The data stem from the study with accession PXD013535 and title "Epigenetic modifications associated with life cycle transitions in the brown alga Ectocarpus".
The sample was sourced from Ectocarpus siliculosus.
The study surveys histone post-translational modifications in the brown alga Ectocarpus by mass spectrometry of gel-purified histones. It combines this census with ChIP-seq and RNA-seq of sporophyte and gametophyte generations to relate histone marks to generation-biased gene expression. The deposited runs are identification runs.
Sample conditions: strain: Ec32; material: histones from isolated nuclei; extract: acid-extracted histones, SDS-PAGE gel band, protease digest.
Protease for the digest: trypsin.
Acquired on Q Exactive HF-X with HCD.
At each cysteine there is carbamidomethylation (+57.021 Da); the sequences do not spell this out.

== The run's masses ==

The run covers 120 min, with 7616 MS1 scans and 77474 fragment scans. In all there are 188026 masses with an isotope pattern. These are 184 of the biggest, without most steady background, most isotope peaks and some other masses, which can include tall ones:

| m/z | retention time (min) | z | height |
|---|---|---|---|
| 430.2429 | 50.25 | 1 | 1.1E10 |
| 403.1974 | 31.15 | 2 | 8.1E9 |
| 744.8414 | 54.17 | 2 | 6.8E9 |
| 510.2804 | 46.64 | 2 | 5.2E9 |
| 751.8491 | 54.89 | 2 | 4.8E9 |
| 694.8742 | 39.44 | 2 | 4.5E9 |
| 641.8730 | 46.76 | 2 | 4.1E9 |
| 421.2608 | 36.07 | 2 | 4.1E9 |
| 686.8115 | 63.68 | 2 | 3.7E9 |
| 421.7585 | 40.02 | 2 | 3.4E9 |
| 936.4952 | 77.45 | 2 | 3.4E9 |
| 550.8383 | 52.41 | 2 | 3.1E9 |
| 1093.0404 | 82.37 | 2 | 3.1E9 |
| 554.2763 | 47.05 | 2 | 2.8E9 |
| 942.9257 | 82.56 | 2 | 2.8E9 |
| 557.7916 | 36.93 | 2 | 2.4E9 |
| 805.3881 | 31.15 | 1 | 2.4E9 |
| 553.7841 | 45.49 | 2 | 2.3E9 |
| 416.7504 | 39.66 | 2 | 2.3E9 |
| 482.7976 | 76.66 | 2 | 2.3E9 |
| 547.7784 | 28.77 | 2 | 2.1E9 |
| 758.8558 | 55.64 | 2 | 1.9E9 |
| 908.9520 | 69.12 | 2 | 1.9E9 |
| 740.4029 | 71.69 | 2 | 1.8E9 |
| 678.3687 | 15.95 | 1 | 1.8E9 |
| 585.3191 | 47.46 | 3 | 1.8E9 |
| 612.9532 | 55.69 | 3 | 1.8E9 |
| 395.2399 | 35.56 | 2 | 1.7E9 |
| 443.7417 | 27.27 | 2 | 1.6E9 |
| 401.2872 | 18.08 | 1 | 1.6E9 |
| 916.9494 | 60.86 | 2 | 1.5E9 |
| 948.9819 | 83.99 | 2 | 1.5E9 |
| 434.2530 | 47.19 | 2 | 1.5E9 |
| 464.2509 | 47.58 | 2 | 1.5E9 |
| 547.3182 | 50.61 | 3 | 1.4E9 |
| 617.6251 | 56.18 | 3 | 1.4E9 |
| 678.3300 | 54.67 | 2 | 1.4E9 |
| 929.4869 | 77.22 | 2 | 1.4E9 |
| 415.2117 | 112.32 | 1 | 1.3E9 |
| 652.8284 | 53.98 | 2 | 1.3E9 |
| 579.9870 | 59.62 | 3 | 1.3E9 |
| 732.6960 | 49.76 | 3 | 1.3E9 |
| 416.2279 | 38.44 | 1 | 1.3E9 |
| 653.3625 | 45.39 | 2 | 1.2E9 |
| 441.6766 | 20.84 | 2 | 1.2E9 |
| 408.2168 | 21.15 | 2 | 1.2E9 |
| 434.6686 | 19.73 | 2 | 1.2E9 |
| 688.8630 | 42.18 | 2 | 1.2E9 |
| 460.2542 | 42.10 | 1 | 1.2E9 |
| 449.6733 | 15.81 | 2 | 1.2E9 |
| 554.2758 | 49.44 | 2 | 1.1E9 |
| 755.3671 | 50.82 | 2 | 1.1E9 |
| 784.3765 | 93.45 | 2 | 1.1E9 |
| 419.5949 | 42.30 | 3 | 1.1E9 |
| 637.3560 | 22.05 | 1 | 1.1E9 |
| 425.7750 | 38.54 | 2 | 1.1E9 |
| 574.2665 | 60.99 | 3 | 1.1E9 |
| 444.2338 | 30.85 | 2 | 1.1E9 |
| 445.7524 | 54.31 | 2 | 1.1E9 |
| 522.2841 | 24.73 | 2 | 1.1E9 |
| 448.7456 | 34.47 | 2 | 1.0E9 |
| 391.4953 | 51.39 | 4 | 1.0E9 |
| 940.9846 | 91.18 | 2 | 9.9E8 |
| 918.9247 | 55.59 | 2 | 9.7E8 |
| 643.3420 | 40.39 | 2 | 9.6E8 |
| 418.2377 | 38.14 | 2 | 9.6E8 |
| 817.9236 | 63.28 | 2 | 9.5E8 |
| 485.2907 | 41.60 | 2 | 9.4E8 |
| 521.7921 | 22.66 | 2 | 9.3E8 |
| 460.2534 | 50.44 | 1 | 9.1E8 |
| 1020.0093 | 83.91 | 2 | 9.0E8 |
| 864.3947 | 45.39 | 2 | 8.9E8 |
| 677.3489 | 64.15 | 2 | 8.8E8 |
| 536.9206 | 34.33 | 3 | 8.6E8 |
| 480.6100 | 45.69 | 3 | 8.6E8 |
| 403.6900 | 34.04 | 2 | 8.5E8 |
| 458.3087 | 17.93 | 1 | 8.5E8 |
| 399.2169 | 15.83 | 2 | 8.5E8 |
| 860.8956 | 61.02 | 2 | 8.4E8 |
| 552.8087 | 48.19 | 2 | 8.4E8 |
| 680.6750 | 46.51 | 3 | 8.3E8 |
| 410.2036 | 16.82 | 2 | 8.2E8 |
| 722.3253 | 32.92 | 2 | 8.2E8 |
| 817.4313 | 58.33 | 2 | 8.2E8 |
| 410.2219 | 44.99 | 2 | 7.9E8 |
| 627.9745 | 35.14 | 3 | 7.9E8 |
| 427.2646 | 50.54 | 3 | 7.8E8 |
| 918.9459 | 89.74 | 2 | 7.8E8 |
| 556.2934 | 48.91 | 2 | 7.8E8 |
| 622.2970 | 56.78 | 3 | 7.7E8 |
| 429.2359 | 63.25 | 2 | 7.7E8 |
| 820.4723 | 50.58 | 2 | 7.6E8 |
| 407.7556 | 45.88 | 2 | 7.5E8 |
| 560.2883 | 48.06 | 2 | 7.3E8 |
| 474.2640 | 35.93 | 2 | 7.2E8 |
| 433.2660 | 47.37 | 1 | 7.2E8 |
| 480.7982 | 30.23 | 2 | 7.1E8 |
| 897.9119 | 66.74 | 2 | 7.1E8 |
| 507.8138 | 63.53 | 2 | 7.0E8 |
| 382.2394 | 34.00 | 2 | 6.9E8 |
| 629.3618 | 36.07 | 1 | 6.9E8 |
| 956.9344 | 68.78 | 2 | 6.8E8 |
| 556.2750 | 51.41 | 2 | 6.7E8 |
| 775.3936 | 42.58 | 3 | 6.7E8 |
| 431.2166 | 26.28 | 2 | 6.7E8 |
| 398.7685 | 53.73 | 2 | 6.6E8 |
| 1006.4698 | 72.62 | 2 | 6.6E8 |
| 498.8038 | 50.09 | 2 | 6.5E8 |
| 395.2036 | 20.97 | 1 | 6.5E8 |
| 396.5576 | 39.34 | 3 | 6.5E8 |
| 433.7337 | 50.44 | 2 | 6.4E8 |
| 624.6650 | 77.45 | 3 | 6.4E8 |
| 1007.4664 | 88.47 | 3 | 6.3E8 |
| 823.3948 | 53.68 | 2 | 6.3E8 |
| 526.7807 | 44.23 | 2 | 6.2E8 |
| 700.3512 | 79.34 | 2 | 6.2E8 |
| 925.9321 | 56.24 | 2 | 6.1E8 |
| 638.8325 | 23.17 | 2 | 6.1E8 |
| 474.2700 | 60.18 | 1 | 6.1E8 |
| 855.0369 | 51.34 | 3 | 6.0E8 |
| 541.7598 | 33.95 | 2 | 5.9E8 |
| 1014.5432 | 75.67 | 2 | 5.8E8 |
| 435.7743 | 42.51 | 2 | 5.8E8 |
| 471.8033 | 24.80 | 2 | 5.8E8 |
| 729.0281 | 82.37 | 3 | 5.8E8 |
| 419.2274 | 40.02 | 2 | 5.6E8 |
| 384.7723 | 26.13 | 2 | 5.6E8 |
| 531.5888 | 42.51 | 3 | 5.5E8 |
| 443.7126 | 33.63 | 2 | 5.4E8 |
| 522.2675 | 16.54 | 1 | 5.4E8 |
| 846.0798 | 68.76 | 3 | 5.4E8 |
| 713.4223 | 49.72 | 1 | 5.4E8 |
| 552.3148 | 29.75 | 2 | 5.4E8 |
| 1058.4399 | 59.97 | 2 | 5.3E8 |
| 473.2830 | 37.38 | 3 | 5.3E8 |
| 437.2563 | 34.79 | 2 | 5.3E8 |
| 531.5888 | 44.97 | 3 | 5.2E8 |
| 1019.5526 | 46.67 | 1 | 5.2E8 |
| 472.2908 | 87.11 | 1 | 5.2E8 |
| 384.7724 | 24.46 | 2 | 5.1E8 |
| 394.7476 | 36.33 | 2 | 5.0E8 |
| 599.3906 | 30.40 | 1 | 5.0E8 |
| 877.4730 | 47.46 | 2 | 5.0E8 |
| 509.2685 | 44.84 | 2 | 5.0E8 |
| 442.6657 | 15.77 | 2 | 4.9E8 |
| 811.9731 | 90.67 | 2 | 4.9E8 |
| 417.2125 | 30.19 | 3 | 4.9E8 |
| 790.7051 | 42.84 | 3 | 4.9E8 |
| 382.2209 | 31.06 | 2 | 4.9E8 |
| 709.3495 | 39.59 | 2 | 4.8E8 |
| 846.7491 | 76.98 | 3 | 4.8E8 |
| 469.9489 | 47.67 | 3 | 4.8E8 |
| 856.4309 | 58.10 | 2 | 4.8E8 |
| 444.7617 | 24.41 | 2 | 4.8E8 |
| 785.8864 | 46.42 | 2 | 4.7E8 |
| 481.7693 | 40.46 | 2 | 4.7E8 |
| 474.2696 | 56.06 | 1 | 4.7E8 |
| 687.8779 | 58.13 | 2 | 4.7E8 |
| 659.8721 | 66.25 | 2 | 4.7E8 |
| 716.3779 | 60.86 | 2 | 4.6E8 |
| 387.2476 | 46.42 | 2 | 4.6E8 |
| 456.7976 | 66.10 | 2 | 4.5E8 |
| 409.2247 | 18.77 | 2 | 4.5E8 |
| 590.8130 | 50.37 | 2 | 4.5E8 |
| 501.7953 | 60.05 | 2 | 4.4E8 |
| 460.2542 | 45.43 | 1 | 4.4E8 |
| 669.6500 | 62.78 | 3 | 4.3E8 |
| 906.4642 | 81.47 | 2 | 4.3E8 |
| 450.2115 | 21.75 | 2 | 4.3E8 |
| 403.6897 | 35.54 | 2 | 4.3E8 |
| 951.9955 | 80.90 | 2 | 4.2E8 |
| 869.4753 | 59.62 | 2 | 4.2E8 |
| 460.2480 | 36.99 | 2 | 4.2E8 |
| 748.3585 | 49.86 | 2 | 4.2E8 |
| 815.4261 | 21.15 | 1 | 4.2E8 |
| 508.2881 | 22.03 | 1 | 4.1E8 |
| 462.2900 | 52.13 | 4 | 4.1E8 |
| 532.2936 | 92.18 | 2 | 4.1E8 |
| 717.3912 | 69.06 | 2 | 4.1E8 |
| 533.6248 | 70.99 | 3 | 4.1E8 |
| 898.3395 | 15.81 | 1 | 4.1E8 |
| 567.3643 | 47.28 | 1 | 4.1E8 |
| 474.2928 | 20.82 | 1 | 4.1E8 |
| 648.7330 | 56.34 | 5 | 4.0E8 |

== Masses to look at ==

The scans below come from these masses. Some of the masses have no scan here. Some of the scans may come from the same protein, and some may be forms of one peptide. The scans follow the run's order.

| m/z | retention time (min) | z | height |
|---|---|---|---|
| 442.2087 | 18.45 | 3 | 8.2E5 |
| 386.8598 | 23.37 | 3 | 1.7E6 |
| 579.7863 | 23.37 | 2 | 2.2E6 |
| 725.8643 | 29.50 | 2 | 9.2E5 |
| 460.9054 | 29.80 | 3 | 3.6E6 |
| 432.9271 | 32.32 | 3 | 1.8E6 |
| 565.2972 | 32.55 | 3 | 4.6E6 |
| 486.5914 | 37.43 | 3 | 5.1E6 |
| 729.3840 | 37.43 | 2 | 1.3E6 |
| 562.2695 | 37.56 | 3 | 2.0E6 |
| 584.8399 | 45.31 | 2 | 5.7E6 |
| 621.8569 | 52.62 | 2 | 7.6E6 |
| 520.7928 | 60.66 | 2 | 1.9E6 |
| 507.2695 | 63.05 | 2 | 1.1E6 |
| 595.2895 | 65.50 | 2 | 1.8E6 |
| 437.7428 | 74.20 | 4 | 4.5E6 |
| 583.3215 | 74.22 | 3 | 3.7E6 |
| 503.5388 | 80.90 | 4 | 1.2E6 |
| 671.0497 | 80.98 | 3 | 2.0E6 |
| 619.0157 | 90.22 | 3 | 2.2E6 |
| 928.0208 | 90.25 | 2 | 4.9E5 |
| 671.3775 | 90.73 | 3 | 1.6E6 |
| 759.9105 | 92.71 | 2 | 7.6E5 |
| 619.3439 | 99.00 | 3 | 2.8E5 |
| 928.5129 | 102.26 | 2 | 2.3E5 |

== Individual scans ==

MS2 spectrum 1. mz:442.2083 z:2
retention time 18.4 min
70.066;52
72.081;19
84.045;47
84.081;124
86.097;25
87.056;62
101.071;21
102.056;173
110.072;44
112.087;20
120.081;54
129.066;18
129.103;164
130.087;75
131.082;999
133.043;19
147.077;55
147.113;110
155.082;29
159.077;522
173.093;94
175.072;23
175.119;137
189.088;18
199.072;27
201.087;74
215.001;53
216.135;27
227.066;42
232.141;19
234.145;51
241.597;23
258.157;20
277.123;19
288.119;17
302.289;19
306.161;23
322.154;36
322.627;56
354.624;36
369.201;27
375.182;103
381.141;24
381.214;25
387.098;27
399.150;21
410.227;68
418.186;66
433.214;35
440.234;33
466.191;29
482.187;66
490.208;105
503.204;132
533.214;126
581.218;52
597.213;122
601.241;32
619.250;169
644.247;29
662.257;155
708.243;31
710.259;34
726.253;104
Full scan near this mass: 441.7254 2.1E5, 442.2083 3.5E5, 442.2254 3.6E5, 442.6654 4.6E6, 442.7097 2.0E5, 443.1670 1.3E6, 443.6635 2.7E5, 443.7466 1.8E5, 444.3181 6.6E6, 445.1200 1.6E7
Interpretation: no confident match

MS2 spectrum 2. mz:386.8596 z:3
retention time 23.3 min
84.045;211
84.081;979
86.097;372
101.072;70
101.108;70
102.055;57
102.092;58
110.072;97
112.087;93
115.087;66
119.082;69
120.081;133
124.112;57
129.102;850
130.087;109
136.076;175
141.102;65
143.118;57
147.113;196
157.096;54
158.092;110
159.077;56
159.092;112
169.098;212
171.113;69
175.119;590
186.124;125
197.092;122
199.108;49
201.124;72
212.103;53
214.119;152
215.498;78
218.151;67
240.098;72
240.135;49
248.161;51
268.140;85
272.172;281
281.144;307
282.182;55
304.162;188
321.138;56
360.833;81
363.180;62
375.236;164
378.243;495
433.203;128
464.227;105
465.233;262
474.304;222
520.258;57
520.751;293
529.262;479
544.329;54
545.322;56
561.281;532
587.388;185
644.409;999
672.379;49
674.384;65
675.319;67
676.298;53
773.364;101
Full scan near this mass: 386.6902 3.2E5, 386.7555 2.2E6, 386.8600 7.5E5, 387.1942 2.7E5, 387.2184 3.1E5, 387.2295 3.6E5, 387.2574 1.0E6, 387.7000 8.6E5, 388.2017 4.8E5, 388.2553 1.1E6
Interpretation: TQRPGWEER
Certainty: 99%
Peak assignments:
- 175.12: y1
- 529.26: y8^2
- 520.75: y8-17^2
- 465.23: y7^2
- 84.05: Imm-E-18
- 304.16: y2
- 433.20: y3
- 159.09: Imm-W
- 158.09: y1-17
- 773.36: y6
- 112.09: Imm-R-17
- 101.07: Imm-Q
- 520.26: y8-18^2
- 102.06: Imm-E
- 676.30: y5
- 212.10: b2-18
Probably mixed in: KGLVTVR [z=2] - b2 186.12, y3 375.24, y4 474.30, y5 587.39, y6 644.41

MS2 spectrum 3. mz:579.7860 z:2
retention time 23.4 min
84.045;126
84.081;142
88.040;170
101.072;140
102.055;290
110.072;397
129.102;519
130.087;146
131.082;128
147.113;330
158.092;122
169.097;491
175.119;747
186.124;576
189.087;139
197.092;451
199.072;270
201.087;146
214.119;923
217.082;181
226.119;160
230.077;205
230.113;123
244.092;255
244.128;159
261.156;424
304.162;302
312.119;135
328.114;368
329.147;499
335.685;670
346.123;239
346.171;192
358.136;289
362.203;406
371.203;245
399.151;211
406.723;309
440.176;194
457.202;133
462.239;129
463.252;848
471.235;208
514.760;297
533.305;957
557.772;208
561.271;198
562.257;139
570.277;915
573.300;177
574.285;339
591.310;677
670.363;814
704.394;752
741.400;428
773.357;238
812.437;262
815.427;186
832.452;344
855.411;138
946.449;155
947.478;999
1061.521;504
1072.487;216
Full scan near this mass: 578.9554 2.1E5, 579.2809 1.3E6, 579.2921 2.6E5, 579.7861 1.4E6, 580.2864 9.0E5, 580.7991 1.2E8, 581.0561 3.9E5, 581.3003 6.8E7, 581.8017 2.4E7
Same neutral mass as scan 2, at another charge and at about the same time. Shared peaks include that scan's y1, y2 and y6.
Interpretation: TQRPGWEER
Certainty: 90%
Peak assignments:
- 175.12: y1
- 304.16: y2
- 102.06: Imm-E
- 773.36: y6
- 101.07: Imm-Q
- 855.41: b7
- 84.05: Imm-E-18
- 230.11: b2
- 158.09: y1-17

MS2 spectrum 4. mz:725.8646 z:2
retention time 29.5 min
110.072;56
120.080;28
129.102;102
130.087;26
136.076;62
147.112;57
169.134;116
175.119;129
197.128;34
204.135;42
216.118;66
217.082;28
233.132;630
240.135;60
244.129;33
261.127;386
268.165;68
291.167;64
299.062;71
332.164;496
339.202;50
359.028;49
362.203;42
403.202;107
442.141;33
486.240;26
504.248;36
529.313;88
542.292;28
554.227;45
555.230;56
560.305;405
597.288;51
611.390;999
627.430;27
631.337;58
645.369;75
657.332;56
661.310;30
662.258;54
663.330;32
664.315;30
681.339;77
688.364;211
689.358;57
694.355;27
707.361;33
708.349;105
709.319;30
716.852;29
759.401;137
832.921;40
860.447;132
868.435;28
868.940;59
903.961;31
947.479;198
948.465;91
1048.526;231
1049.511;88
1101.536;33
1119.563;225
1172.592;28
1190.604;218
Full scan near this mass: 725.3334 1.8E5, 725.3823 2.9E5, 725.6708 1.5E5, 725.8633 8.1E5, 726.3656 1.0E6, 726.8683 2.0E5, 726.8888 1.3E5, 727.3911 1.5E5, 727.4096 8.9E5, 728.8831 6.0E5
Interpretation: M[+15.9949]IAATSTAGAPTASGK
Certainty: 99%
Peak assignments:
- 233.13: a2
- 332.16: b3
- 560.31: y6
- 261.13: b2
- 1048.53: y12
- 1119.56: y13
- 1190.60: y14
- 688.36: y8
- 947.48: y11
- 759.40: y9
- 860.45: y10
- 403.20: b4
- 129.10: y1-18
- 268.17: b3-64
- 291.17: y3
- 631.34: y7
- 147.11: y1
- 339.20: b4-64
- 362.20: y4
- 204.14: y2
- 504.25: b5
- 197.13: b2-64
- 244.13: internal AAT
- 716.85: precursor-18^2
- 542.29: y6-18
- 1172.59: y14-18
- 486.24: b5-18
- 130.09: y1-17

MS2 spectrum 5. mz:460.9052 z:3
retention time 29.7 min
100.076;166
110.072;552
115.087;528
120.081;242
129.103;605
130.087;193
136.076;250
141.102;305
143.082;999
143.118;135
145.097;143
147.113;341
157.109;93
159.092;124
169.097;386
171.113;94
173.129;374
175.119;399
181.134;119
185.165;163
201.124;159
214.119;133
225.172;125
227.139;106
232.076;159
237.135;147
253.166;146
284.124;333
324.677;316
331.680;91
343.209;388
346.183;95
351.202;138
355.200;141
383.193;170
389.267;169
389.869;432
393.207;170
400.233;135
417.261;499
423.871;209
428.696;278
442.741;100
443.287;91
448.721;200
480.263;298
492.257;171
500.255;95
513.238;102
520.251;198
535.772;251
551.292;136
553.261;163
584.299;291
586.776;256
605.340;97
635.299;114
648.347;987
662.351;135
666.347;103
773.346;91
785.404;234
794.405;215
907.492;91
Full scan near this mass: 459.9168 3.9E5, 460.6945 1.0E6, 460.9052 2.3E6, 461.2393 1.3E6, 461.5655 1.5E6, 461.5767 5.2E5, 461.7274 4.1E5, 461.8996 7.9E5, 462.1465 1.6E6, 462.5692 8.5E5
Interpretation: AAAPADVHPAYAAR
Certainty: 99%
Peak assignments:
- 143.08: b2
- 648.35: y6
- 110.07: Imm-H
- 115.09: a2
- 389.87: y11^3
- 175.12: y1
- 284.12: internal PAD
- 324.68: y6^2
- 584.30: y11^2
- 535.77: y10^2
- 136.08: Imm-Y
- 785.40: y7
- 520.25: internal PADVH
- 393.21: y7^2
- 383.19: internal PADV
- 551.29: y5
- 214.12: b3
- 442.74: y8^2
- 500.26: y9^2
- 157.11: y1-18

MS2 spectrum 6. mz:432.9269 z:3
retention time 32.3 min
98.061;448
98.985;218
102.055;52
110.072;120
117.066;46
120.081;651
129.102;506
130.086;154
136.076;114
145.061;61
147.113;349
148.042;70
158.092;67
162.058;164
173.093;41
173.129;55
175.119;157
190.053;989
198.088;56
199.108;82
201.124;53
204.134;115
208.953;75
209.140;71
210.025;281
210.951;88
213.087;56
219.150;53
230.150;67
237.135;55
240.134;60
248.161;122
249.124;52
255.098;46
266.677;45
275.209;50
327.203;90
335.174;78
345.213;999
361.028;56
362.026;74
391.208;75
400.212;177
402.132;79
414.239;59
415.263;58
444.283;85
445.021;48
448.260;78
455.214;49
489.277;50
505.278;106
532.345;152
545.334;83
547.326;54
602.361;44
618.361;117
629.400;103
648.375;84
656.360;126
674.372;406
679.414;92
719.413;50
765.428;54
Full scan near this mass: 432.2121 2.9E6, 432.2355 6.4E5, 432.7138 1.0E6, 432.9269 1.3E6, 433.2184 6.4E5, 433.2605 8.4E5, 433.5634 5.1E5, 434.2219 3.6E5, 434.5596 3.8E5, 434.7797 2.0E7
Interpretation: KQTFLFVGTKK
Certainty: 98%
Peak assignments:
- 120.08: b2-18^2
- 129.10: y1-18
- 147.11: y1
- 130.09: y1-17
- 532.35: y5
- 618.36: b5
- 505.28: b4
- 679.41: y6
- 240.13: b2-17
- 415.26: y4-18
- 765.43: b6
- 275.21: y2
- 266.68: y5^2

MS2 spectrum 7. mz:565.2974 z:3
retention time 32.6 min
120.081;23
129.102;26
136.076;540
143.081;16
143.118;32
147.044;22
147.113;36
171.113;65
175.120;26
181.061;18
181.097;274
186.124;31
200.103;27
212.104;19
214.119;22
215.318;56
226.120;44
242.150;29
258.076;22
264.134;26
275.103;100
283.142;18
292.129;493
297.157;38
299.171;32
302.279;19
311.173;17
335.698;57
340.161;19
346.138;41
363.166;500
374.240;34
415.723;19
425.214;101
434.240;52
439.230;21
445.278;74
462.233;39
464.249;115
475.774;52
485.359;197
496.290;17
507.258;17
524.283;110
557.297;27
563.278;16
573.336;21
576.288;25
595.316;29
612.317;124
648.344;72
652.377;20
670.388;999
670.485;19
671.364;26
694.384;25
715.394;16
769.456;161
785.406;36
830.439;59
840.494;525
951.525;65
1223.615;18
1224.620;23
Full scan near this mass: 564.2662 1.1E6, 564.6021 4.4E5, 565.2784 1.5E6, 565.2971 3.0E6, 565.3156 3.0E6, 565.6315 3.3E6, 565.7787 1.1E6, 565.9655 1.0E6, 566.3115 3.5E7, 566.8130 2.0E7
Interpretation: VAAASAPGGGAVHPAYAAR
Certainty: 65%
Peak assignments:
- 136.08: Imm-Y
- 612.32: y13^2
- 648.34: y6
- 171.11: b2
- 785.41: y7
- 143.12: a2
- 242.15: b3
- 175.12: y1

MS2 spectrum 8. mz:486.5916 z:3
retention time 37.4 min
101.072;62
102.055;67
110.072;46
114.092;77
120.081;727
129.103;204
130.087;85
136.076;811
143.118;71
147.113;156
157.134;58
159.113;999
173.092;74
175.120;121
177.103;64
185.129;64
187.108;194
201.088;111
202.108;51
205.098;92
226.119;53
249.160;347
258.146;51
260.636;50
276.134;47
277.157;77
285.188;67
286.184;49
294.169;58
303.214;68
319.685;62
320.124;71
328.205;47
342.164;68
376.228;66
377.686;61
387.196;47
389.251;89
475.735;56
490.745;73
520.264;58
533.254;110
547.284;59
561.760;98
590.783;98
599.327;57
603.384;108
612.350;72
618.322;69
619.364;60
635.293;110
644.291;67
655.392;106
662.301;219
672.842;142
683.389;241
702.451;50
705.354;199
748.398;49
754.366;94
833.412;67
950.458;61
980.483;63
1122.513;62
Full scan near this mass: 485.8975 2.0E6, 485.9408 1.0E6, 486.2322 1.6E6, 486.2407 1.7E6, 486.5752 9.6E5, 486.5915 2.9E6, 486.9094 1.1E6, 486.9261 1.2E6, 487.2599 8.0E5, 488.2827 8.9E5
Interpretation: IDRLNALEEQEK
Certainty: 90%
Peak assignments:
- 683.39: b6
- 662.30: y5
- 129.10: y1-18
- 147.11: y1
- 672.84: y11^2
- 533.25: y4
- 655.39: a6
- 130.09: y1-17
- 612.35: b5
- 644.29: y5-18
- 102.06: Imm-E
- 101.07: Imm-Q
- 258.15: y2-18
Probably mixed in: YLAEFQSAEDRK [z=3] - b2 277.16, y2 303.21, y4 547.28, y5 618.32, y6 705.35, y7 833.41, y8 980.48

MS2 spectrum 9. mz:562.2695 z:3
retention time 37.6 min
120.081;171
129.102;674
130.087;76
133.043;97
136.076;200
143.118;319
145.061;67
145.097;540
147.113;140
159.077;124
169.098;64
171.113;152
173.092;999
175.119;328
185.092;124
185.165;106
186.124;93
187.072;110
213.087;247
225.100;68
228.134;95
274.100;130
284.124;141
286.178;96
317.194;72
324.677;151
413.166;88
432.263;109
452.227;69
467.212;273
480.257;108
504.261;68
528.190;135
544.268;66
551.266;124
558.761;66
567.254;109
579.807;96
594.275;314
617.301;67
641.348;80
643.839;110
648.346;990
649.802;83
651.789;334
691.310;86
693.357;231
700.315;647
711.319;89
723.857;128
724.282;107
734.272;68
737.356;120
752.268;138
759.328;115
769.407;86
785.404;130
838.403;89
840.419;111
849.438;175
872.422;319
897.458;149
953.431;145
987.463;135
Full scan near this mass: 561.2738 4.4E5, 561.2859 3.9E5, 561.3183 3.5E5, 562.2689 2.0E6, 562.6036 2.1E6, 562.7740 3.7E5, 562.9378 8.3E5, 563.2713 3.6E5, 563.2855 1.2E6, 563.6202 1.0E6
Interpretation: TALPDAEDSHPAYAAR
Certainty: 99%
Peak assignments:
- 173.09: b2
- 648.35: y6
- 700.32: y13^2
- 145.10: a2
- 651.79: y12^2
- 175.12: y1
- 594.28: y11^2
- 467.21: y13^3
- 213.09: internal PD
- 136.08: Imm-Y
- 324.68: y6^2
- 284.12: internal PDA
- 987.46: y9
- 528.19: internal PDAED
- 785.40: y7
- 185.09: internal PD-28
- 159.08: internal DA-28
- 187.07: internal DA
- 480.26: y4
- 286.18: b3
- 711.32: b14-18^2
- 413.17: internal PDAE
- 691.31: y13-18^2
- 317.19: y3
- 225.10: internal SH
- 558.76: y10^2
- 169.10: internal PA

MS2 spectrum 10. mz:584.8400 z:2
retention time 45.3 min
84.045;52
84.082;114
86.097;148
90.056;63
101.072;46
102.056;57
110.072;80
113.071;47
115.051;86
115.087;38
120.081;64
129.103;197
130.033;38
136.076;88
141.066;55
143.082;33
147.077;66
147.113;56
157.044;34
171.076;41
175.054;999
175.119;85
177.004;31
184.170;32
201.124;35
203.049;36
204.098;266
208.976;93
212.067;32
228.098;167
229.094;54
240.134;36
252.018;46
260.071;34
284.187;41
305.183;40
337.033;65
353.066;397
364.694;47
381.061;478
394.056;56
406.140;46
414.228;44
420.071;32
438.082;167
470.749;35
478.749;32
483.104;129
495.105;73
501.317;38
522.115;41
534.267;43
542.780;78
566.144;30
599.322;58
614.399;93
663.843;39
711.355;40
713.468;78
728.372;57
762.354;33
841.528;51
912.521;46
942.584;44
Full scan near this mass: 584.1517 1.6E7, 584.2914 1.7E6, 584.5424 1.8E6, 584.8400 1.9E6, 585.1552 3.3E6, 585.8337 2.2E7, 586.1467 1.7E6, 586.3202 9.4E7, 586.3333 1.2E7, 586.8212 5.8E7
Interpretation: KQTFLFVGTK
Certainty: 90%
Peak assignments:
- 129.10: y1-18
- 86.10: Imm-L/I
- 84.08: Imm-K-17
- 120.08: Imm-F
- 147.11: y1
- 84.05: Imm-Q-17
- 101.07: Imm-Q
- 912.52: y8
- 305.18: y3
- 240.13: b2-17
Probably mixed in: NNTQVLINVR [z=2] - y1 175.12, b2 229.09, y4 501.32, y5 614.40, y6 713.47, y7 841.53

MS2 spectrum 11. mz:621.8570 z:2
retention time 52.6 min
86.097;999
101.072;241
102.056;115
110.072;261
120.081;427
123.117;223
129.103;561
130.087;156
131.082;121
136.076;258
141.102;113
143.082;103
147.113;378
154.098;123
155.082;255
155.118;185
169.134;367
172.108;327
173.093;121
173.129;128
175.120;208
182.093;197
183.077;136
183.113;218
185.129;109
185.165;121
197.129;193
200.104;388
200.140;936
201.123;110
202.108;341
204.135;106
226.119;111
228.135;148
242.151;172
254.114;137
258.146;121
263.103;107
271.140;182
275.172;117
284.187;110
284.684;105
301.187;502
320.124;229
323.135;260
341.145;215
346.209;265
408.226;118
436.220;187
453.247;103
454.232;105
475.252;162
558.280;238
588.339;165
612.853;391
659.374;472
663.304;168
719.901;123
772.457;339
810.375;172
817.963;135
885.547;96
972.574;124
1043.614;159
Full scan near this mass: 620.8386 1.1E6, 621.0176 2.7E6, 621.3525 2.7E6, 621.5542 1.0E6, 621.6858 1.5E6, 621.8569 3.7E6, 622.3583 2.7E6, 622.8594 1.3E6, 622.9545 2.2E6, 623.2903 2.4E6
Interpretation: QAASLIALEAQK
Certainty: 99%
Peak assignments:
- 86.10: Imm-L/I
- 129.10: y1-18
- 659.37: y6
- 612.85: precursor-18^2
- 200.10: b2
- 147.11: y1
- 772.46: y7
- 172.11: a2
- 346.21: y3
- 101.07: a1
- 183.11: internal SL-18
- 341.15: b4-17
- 182.09: b2-18
- 271.14: b3
- 588.34: y5
- 475.25: y4
- 1043.61: y10
- 130.09: y1-17
- 254.11: b3-17
- 183.08: b2-17
- 173.13: internal SL-28
- 972.57: y9
- 258.15: y2-17
- 275.17: y2
- 102.06: Imm-E
- 201.12: internal SL
- 185.13: internal IA
- 454.23: b5-17
- 143.08: internal AA
- 453.25: b5-18
- 885.55: y8

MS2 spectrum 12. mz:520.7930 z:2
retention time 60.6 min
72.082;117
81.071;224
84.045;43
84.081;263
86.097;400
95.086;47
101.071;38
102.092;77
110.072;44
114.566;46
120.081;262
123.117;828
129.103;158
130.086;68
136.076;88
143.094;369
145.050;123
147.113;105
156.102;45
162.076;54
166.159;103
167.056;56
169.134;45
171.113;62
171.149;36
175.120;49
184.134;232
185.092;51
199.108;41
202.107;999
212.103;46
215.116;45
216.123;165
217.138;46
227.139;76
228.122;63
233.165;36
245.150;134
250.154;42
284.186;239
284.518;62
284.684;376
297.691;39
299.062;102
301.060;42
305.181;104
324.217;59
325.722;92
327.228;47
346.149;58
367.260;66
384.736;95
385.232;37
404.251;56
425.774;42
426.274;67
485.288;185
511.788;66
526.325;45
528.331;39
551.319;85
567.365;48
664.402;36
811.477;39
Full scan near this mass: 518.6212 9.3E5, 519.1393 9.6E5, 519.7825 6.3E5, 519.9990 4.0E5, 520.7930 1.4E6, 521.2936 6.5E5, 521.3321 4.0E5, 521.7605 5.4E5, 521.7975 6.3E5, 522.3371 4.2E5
Interpretation: QTFLFVGTK
Certainty: 99%
Peak assignments:
- 86.10: Imm-L/I
- 84.08: Imm-K-17
- 120.08: Imm-F
- 129.10: y1-18
- 72.08: Imm-V
- 147.11: y1
- 305.18: y3
- 551.32: y5
- 130.09: y1-17
- 511.79: precursor-18^2
- 404.25: y4
- 212.10: b2-18
- 84.05: Imm-Q-17
- 811.48: y7
- 101.07: a1
- 664.40: y6

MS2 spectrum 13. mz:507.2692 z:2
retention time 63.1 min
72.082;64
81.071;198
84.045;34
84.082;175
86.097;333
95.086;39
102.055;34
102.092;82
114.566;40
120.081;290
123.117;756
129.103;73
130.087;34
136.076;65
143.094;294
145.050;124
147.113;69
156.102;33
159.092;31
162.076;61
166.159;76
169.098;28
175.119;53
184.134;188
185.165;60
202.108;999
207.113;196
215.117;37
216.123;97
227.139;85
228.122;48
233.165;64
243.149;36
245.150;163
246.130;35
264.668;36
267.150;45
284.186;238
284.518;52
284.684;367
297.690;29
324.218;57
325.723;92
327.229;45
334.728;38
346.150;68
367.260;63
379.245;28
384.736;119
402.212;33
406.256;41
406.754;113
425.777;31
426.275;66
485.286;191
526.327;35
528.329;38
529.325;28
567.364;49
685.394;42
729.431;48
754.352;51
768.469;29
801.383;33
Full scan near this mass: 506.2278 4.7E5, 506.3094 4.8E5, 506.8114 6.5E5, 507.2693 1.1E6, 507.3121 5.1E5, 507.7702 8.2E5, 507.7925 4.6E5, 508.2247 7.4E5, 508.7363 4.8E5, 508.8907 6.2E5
Interpretation: SFQDYLLK
Certainty: 85%
Peak assignments:
- 86.10: Imm-L/I
- 120.08: Imm-F
- 207.11: a2
- 84.08: Imm-K-17
- 129.10: y1-18
- 147.11: y1
- 136.08: Imm-Y
- 754.35: b6
- 130.09: y1-17
- 84.05: Imm-Q-17

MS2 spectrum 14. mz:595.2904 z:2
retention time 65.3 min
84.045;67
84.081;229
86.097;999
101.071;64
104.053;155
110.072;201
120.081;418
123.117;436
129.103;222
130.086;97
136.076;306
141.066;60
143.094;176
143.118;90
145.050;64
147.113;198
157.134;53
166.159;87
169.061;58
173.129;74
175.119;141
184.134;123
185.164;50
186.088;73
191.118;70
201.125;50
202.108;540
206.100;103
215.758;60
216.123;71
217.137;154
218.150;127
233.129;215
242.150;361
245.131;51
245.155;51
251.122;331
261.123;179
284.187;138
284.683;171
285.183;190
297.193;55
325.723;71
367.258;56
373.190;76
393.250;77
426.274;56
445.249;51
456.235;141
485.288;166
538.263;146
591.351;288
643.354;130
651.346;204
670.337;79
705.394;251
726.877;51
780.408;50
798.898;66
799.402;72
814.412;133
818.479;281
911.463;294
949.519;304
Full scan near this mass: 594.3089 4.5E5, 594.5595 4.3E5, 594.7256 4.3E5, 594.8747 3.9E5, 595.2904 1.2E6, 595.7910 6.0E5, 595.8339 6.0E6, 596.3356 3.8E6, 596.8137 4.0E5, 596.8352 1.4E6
Interpretation: MFPYIYAER
Certainty: 99%
Peak assignments:
- 86.10: Imm-L/I
- 120.08: Imm-F
- 251.12: a2
- 136.08: Imm-Y
- 911.46: y7
- 651.35: y5
- 261.12: y4-17^2
- 104.05: Imm-M
- 538.26: y4
- 175.12: y1
- 456.24: y7^2
- 814.41: y6
- 84.05: Imm-E-18
Probably mixed in: AGIMLNPTFVK [z=2] - y1 147.11, b3 242.15, b4 373.19, y3 393.25, y5 591.35, y6 705.39, y7 818.48, y8 949.52

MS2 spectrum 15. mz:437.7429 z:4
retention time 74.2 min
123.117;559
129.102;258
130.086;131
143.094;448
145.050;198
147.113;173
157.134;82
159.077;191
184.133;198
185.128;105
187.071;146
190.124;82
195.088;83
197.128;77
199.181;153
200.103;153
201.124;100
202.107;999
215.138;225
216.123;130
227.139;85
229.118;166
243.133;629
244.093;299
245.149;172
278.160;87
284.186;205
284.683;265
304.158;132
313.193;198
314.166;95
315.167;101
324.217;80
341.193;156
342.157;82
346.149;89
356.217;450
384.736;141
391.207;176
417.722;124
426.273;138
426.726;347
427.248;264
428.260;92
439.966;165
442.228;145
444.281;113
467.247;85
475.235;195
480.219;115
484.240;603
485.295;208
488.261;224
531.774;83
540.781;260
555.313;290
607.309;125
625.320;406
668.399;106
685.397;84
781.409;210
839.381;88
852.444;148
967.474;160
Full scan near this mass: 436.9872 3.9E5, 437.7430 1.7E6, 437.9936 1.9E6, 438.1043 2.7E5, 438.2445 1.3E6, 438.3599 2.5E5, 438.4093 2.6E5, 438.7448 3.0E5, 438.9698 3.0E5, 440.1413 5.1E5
Interpretation: IELAQLLDAGVHFGHK
Certainty: 99%
Peak assignments:
- 243.13: b2
- 484.24: y9^2
- 356.22: b3
- 625.32: y5
- 426.73: y8^2
- 244.09: internal DAG
- 555.31: b5
- 540.78: y10^2
- 129.10: y1-18
- 215.14: a2
- 488.26: y4
- 781.41: y7
- 475.24: y9-18^2
- 159.08: internal DA-28
- 391.21: y7^2
- 147.11: y1
- 229.12: internal LD
- 967.47: y9
- 341.19: y3
- 200.10: internal AQ
- 852.44: y8
- 187.07: internal DA
- 442.23: internal ELAQ
- 426.27: internal LAQL
- 130.09: y1-17
- 668.40: b6
- 185.13: internal LA
- 201.12: internal LD-28
- 531.77: y10-18^2
- 195.09: internal GH
- 342.16: internal HFG
- 157.13: internal LA-28

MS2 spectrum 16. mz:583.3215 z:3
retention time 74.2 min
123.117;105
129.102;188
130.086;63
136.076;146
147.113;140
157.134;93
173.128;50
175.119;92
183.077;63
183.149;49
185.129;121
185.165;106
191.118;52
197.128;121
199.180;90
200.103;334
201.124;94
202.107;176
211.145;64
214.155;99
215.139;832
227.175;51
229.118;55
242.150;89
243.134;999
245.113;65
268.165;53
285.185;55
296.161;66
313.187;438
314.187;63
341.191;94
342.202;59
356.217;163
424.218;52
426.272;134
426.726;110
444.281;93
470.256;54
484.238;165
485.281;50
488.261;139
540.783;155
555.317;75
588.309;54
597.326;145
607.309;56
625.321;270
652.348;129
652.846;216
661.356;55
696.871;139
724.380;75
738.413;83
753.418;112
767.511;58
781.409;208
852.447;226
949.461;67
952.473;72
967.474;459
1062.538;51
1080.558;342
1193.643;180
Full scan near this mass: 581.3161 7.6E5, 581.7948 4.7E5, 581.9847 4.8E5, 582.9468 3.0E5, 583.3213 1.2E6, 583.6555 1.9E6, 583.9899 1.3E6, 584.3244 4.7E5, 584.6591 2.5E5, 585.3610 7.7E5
The same neutral mass as scan 15, at another charge and at about the same time. The peaks in common include that scan's y4, y5, y7, y8, y8^2, y9, y9^2 and y10^2.
Interpretation: IELAQLLDAGVHFGHK
Certainty: 99%
Peak assignments:
- 243.13: b2
- 215.14: a2
- 967.47: y9
- 313.19: internal LAQ
- 1080.56: y10
- 200.10: internal AQ
- 625.32: y5
- 852.45: y8
- 652.85: y12-17^2
- 781.41: y7
- 129.10: y1-18
- 1193.64: y11
- 484.24: y9^2
- 356.22: b3
- 540.78: y10^2
- 597.33: y11^2
- 147.11: y1
- 696.87: y13^2
- 488.26: y4
- 426.27: internal LAQL
- 652.35: y12-18^2
- 185.13: internal LA
- 753.42: y14^2
- 426.73: y8^2
- 214.16: internal QL-28
- 201.12: internal LD-28
- 341.19: y3
- 157.13: internal LA-28
- 199.18: internal LL-28
- 242.15: internal QL
- 555.32: b5
- 949.46: y9-18
- 130.09: y1-17
- 342.20: internal LLD
- 229.12: internal LD
- 661.36: y12^2
- 227.18: internal LL
- 1062.54: y10-18

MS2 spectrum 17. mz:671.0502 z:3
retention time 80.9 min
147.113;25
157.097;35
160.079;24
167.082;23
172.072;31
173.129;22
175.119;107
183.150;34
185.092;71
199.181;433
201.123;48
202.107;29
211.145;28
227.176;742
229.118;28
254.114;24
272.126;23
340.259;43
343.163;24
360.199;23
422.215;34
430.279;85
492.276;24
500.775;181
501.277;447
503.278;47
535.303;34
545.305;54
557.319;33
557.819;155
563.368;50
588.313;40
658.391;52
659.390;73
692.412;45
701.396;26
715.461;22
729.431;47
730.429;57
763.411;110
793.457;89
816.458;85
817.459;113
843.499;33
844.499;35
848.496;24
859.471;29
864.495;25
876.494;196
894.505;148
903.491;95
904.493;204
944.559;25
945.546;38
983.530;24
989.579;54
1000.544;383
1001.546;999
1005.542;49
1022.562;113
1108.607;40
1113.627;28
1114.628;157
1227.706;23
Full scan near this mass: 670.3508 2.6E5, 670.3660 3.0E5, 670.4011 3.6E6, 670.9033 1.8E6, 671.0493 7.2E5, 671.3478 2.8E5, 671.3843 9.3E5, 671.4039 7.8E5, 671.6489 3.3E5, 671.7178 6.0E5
Interpretation: NGIHILDLIQTTEFLKR
Certainty: 99%
Peak assignments:
- 876.49: b8
- 894.51: y7
- 1022.56: y8
- 763.41: b7
- 175.12: y1
- 793.46: y6
- 989.58: b9
- 563.37: y4
- 1005.54: y8-17
- 692.41: y5
- 422.22: b4
- 535.30: b5
- 172.07: b2
- 859.47: b8-17
- 848.50: a8
Probably mixed in: ILLPSSALDALAR [z=2] - b2 227.18, b3 340.26, y4 430.28, y5 545.31, y6 658.39, y7 729.43, y8 816.46, y9 903.49, y10 1000.54, y11 1113.63

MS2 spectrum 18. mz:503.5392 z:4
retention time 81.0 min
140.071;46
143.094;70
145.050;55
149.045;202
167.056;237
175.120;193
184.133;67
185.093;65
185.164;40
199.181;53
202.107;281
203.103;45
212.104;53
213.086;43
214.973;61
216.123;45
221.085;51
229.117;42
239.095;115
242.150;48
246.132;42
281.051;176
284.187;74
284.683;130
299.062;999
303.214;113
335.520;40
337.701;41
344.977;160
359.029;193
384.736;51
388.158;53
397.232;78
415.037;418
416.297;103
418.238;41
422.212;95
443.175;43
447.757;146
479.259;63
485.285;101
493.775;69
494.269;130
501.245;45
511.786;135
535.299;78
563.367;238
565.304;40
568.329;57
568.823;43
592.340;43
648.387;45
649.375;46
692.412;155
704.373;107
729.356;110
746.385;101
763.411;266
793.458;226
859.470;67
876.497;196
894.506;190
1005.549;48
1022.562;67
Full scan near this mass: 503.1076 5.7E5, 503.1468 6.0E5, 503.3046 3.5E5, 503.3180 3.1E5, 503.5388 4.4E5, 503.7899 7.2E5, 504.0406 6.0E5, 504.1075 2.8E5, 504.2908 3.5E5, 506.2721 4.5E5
Same neutral mass as scan 17, at another charge and at about the same time. The peaks in common include that scan's b7, b8, y1, y4, y5, y6, y7 and y8.
Interpretation: NGIHILDLIQTTEFLKR
Certainty: 99%
Peak assignments:
- 763.41: b7
- 563.37: y4
- 793.46: y6
- 876.50: b8
- 175.12: y1
- 894.51: y7
- 692.41: y5
- 447.76: y7^2
- 511.79: y8^2
- 303.21: y2
- 416.30: y3
- 746.39: b7-17
- 422.21: b4
- 535.30: b5
- 397.23: y6^2
- 1022.56: y8
- 859.47: b8-17
- 479.26: internal HILD
- 568.33: y9^2
- 648.39: b6
- 337.70: y5-18^2

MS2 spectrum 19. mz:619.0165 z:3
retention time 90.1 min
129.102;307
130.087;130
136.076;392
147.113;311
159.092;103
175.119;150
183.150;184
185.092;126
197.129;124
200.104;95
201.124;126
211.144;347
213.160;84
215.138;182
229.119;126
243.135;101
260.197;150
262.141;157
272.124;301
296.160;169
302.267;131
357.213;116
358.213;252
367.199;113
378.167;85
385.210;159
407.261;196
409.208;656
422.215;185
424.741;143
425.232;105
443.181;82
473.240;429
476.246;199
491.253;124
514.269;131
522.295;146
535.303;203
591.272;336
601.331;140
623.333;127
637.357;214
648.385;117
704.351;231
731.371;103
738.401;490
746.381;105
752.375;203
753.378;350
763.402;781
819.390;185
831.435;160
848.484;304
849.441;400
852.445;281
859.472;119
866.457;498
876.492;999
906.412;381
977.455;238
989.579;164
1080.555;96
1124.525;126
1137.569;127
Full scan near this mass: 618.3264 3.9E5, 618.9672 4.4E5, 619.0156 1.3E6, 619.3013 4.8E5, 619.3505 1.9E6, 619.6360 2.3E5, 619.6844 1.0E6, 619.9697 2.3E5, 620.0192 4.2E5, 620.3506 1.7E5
Against scan 18, the neutral mass is about 156.10 Da lighter. Shared peaks include that scan's b4, b5, b6, b7 and b8. Moved by the same mass: scan 18's y2 to 147.11 (y1 here), y3 to 260.20 (y2 here), y4 to 407.26 (y3 here), y6 to 637.36 (y5 here), y7 to 738.40 (y6 here).
Interpretation: NGIHILDLIQTTEFLK
Certainty: 99%
Peak assignments:
- 876.49: b8
- 763.40: b7
- 866.46: y7
- 738.40: y6
- 849.44: y7-17
- 147.11: y1
- 129.10: y1-18
- 637.36: y5
- 535.30: b5
- 407.26: y3
- 422.22: b4
- 989.58: b9
- 260.20: y2
- 601.33: b11-17^2
- 130.09: y1-17
- 491.25: internal TEFL
- 859.47: b8-17
- 648.39: b6
- 746.38: b7-17
- 378.17: internal TEF
Probably mixed in: VGDLVELFMGR [z=2] - y1 175.12, b3 272.12, b4 385.21, y5 623.33, y6 752.38

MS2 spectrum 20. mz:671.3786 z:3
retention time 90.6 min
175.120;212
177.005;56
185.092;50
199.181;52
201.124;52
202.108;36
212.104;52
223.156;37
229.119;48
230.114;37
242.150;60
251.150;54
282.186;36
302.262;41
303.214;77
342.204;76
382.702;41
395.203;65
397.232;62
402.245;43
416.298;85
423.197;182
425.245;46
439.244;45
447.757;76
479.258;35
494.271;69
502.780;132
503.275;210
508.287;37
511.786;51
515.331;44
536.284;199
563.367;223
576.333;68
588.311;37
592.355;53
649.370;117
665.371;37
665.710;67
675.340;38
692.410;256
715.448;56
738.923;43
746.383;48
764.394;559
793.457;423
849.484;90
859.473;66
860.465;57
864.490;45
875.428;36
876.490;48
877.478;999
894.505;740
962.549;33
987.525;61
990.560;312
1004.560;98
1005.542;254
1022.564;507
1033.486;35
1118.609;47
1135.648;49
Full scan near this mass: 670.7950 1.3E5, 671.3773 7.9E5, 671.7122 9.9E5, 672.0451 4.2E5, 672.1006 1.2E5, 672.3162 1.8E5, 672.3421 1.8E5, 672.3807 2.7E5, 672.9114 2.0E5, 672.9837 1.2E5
Compared with scan 17, this peptide measures about 0.99 Da heavier. Recurring here: scan 17's y1, y4, y5, y6, y7 and y8. Shifted by that mass: scan 17's b4 to 423.20, b5 to 536.28, b7 to 764.39, b8 to 877.48, b9 to 990.56.
Interpretation: N[+0.9840]GIHILDLIQTTEFLKR
Certainty: 95%
Peak assignments:
- 877.48: b8
- 894.51: y7
- 764.39: b7
- 1022.56: y8
- 793.46: y6
- 990.56: b9
- 692.41: y5
- 1005.54: y8-17
- 563.37: y4
- 175.12: y1
- 503.28: y8-17^2
- 536.28: b5
- 423.20: b4
- 502.78: y8-18^2
- 649.37: b6
- 1004.56: y8-18
- 849.48: a8
- 416.30: y3
- 303.21: y2
- 447.76: y7^2
- 342.20: internal ILD
- 576.33: y14^3
- 665.71: precursor-18^3+i
- 859.47: b8-18
- 395.20: a4
- 397.23: y6^2
- 242.15: internal IQ
- 251.15: internal IH
- 212.10: b4^2
- 201.12: internal LD-28
- 511.79: y8^2
- 1135.65: y9
- 746.38: b7-18
- 229.12: internal LD
- 876.49: y7-18
- 439.24: b8^2
- 738.92: y12^2
- 382.70: b7^2
- 665.37: precursor-18^3
- 223.16: internal IH-28
- 230.11: internal QT
- 508.29: a5
- 282.19: y4^2
- 479.26: internal HILD

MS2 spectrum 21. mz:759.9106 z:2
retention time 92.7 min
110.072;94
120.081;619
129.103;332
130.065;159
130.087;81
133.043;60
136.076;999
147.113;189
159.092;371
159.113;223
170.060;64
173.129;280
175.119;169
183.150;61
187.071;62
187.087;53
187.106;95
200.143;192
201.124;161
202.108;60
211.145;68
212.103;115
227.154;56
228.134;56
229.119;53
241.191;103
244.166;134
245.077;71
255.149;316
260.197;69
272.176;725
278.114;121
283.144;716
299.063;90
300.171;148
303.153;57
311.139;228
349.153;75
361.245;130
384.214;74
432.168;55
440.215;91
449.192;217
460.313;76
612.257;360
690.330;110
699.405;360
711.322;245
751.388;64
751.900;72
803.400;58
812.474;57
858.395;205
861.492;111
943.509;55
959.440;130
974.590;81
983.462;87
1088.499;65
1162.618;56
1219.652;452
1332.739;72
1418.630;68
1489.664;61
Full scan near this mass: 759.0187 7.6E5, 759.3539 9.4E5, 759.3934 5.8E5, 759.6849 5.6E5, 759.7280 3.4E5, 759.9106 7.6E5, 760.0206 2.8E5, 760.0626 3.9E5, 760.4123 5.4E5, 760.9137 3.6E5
Interpretation: WLGGMLTNWVTIK
Certainty: 99%
Peak assignments:
- 272.18: a2
- 1219.65: y11
- 159.09: Imm-W
- 129.10: y1-18
- 147.11: y1
- 300.17: b2
- 361.25: y3
- 130.09: y1-17
- 460.31: y4
- 1332.74: y12
- 260.20: y2
- 228.13: internal LGG

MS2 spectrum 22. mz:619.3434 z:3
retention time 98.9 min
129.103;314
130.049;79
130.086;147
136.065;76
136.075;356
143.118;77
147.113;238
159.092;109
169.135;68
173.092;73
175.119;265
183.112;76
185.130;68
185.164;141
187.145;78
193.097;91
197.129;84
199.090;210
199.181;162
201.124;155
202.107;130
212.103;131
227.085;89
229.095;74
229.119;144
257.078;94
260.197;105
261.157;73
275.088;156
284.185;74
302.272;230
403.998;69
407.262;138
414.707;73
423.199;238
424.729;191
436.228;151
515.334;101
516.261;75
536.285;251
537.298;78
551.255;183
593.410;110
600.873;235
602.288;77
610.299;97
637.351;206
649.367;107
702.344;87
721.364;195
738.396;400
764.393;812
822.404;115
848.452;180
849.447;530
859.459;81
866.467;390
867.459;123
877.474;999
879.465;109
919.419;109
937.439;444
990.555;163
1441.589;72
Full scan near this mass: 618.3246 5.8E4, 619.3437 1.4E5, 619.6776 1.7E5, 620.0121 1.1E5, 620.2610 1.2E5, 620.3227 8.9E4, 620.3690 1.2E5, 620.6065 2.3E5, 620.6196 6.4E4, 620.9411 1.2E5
Against scan 19, this peptide measures about 0.98 Da heavier. Recurring here: that scan's y1, y2, y3, y5, y6 and y7. Moved by the same mass: scan 19's b4 to 423.20, b5 to 536.29, b6 to 649.37, b7 to 764.39, b8 to 877.47.
Interpretation: N[+0.9840]GIHILDLIQTTEFLK
Certainty: 95%
Peak assignments:
- 877.47: b8
- 764.39: b7
- 849.45: y7-17
- 738.40: y6
- 866.47: y7
- 129.10: y1-18
- 536.29: b5
- 423.20: b4
- 147.11: y1
- 637.35: y5
- 721.36: y6-17
- 424.73: y7-18^2
- 848.45: y7-18
- 990.56: b9
- 201.12: internal LD-28
- 130.09: y1-17
- 229.12: internal LD
- 407.26: y3
- 212.10: b4^2
- 649.37: b6
- 260.20: y2
- 859.46: b8-18
- 261.16: internal FL

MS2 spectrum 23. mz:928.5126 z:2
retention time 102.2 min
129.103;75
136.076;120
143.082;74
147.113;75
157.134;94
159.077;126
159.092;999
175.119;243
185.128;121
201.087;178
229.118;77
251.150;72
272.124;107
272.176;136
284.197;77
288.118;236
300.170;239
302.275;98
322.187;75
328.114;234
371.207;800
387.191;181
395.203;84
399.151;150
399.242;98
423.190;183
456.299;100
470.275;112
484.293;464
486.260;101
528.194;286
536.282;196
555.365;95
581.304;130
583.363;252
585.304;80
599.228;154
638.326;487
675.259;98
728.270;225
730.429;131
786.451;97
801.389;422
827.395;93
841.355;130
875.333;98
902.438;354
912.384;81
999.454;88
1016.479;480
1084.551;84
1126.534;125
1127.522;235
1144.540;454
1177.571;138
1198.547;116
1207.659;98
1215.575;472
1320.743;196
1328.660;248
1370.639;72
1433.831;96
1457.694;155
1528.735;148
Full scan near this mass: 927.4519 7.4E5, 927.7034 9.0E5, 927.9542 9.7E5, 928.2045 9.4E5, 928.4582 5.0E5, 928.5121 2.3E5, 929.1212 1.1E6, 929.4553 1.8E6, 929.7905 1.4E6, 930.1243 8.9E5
Interpretation: N[+0.9840]GIHILDLIQTTEFLK
Certainty: 30%
Peak assignments:
- 1320.74: y11
- 536.28: b5
- 1207.66: y10
- 1433.83: y12
- 147.11: y1
- 129.10: y1-18

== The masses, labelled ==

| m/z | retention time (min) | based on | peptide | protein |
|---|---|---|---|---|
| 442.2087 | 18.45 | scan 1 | no label | - |
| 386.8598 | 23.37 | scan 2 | TQRPGWEER | Uncharacterized protein (D8LQH9) |
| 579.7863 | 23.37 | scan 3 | TQRPGWEER | Uncharacterized protein (D8LQH9) |
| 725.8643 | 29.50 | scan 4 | M[+15.9949]IAATSTAGAPTASGK | Uncharacterized protein (D8LQH9) |
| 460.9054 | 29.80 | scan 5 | AAAPADVHPAYAAR | Uncharacterized protein (D8LQH9) |
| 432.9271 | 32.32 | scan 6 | KQTFLFVGTKK | rps2 |
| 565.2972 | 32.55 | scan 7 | VAAASAPGGGAVHPAYAAR (uncertain) | Uncharacterized protein (D8LQH9), if the peptide is right |
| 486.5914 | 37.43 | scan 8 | IDRLNALEEQEK | rps2 |
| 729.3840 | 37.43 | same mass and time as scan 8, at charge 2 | IDRLNALEEQEK | rps2 |
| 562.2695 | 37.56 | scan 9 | TALPDAEDSHPAYAAR | Uncharacterized protein (D8LQH9) |
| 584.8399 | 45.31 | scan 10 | KQTFLFVGTK | rps2 |
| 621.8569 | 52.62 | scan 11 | QAASLIALEAQK | rps2 |
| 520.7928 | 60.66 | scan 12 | QTFLFVGTK | rps2 |
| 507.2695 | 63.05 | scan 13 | SFQDYLLK | Uncharacterized protein (D8LQH9) |
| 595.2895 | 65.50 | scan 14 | MFPYIYAER | rps2 |
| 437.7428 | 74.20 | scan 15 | IELAQLLDAGVHFGHK | rps2 |
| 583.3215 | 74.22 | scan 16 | IELAQLLDAGVHFGHK | rps2 |
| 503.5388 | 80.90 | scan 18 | NGIHILDLIQTTEFLKR | rps2 |
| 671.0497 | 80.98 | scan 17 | NGIHILDLIQTTEFLKR | rps2 |
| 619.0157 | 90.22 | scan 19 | NGIHILDLIQTTEFLK | rps2 |
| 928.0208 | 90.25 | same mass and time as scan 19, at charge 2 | NGIHILDLIQTTEFLK | rps2 |
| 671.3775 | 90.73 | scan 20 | N[+0.9840]GIHILDLIQTTEFLKR | rps2 |
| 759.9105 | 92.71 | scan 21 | WLGGMLTNWVTIK | rps2 |
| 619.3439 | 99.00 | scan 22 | N[+0.9840]GIHILDLIQTTEFLK | rps2 |
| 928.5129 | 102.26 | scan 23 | N[+0.9840]GIHILDLIQTTEFLK (only a guess) | rps2, if the peptide is right |

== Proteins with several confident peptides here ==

- Scans 2, 3, 4, 5, 9 and 13: 5 peptides of Uncharacterized protein (Esi_0006_0120, D8LQH9). These scans cover residues 179-201, 319-350 and 437-444 of its 567 residues. Scan 7 may belong here too.
- Scans 6, 8, 10, 11, 12, 14, 15, 16, 17, 18, 19, 20, 21 and 22: 10 peptides of Small ribosomal subunit protein uS2c (rps2, D1J790). These scans cover residues 4-19, 27-52, 64-86, 96-108 and 111-122 of its 231 residues. Scan 23 may belong here too.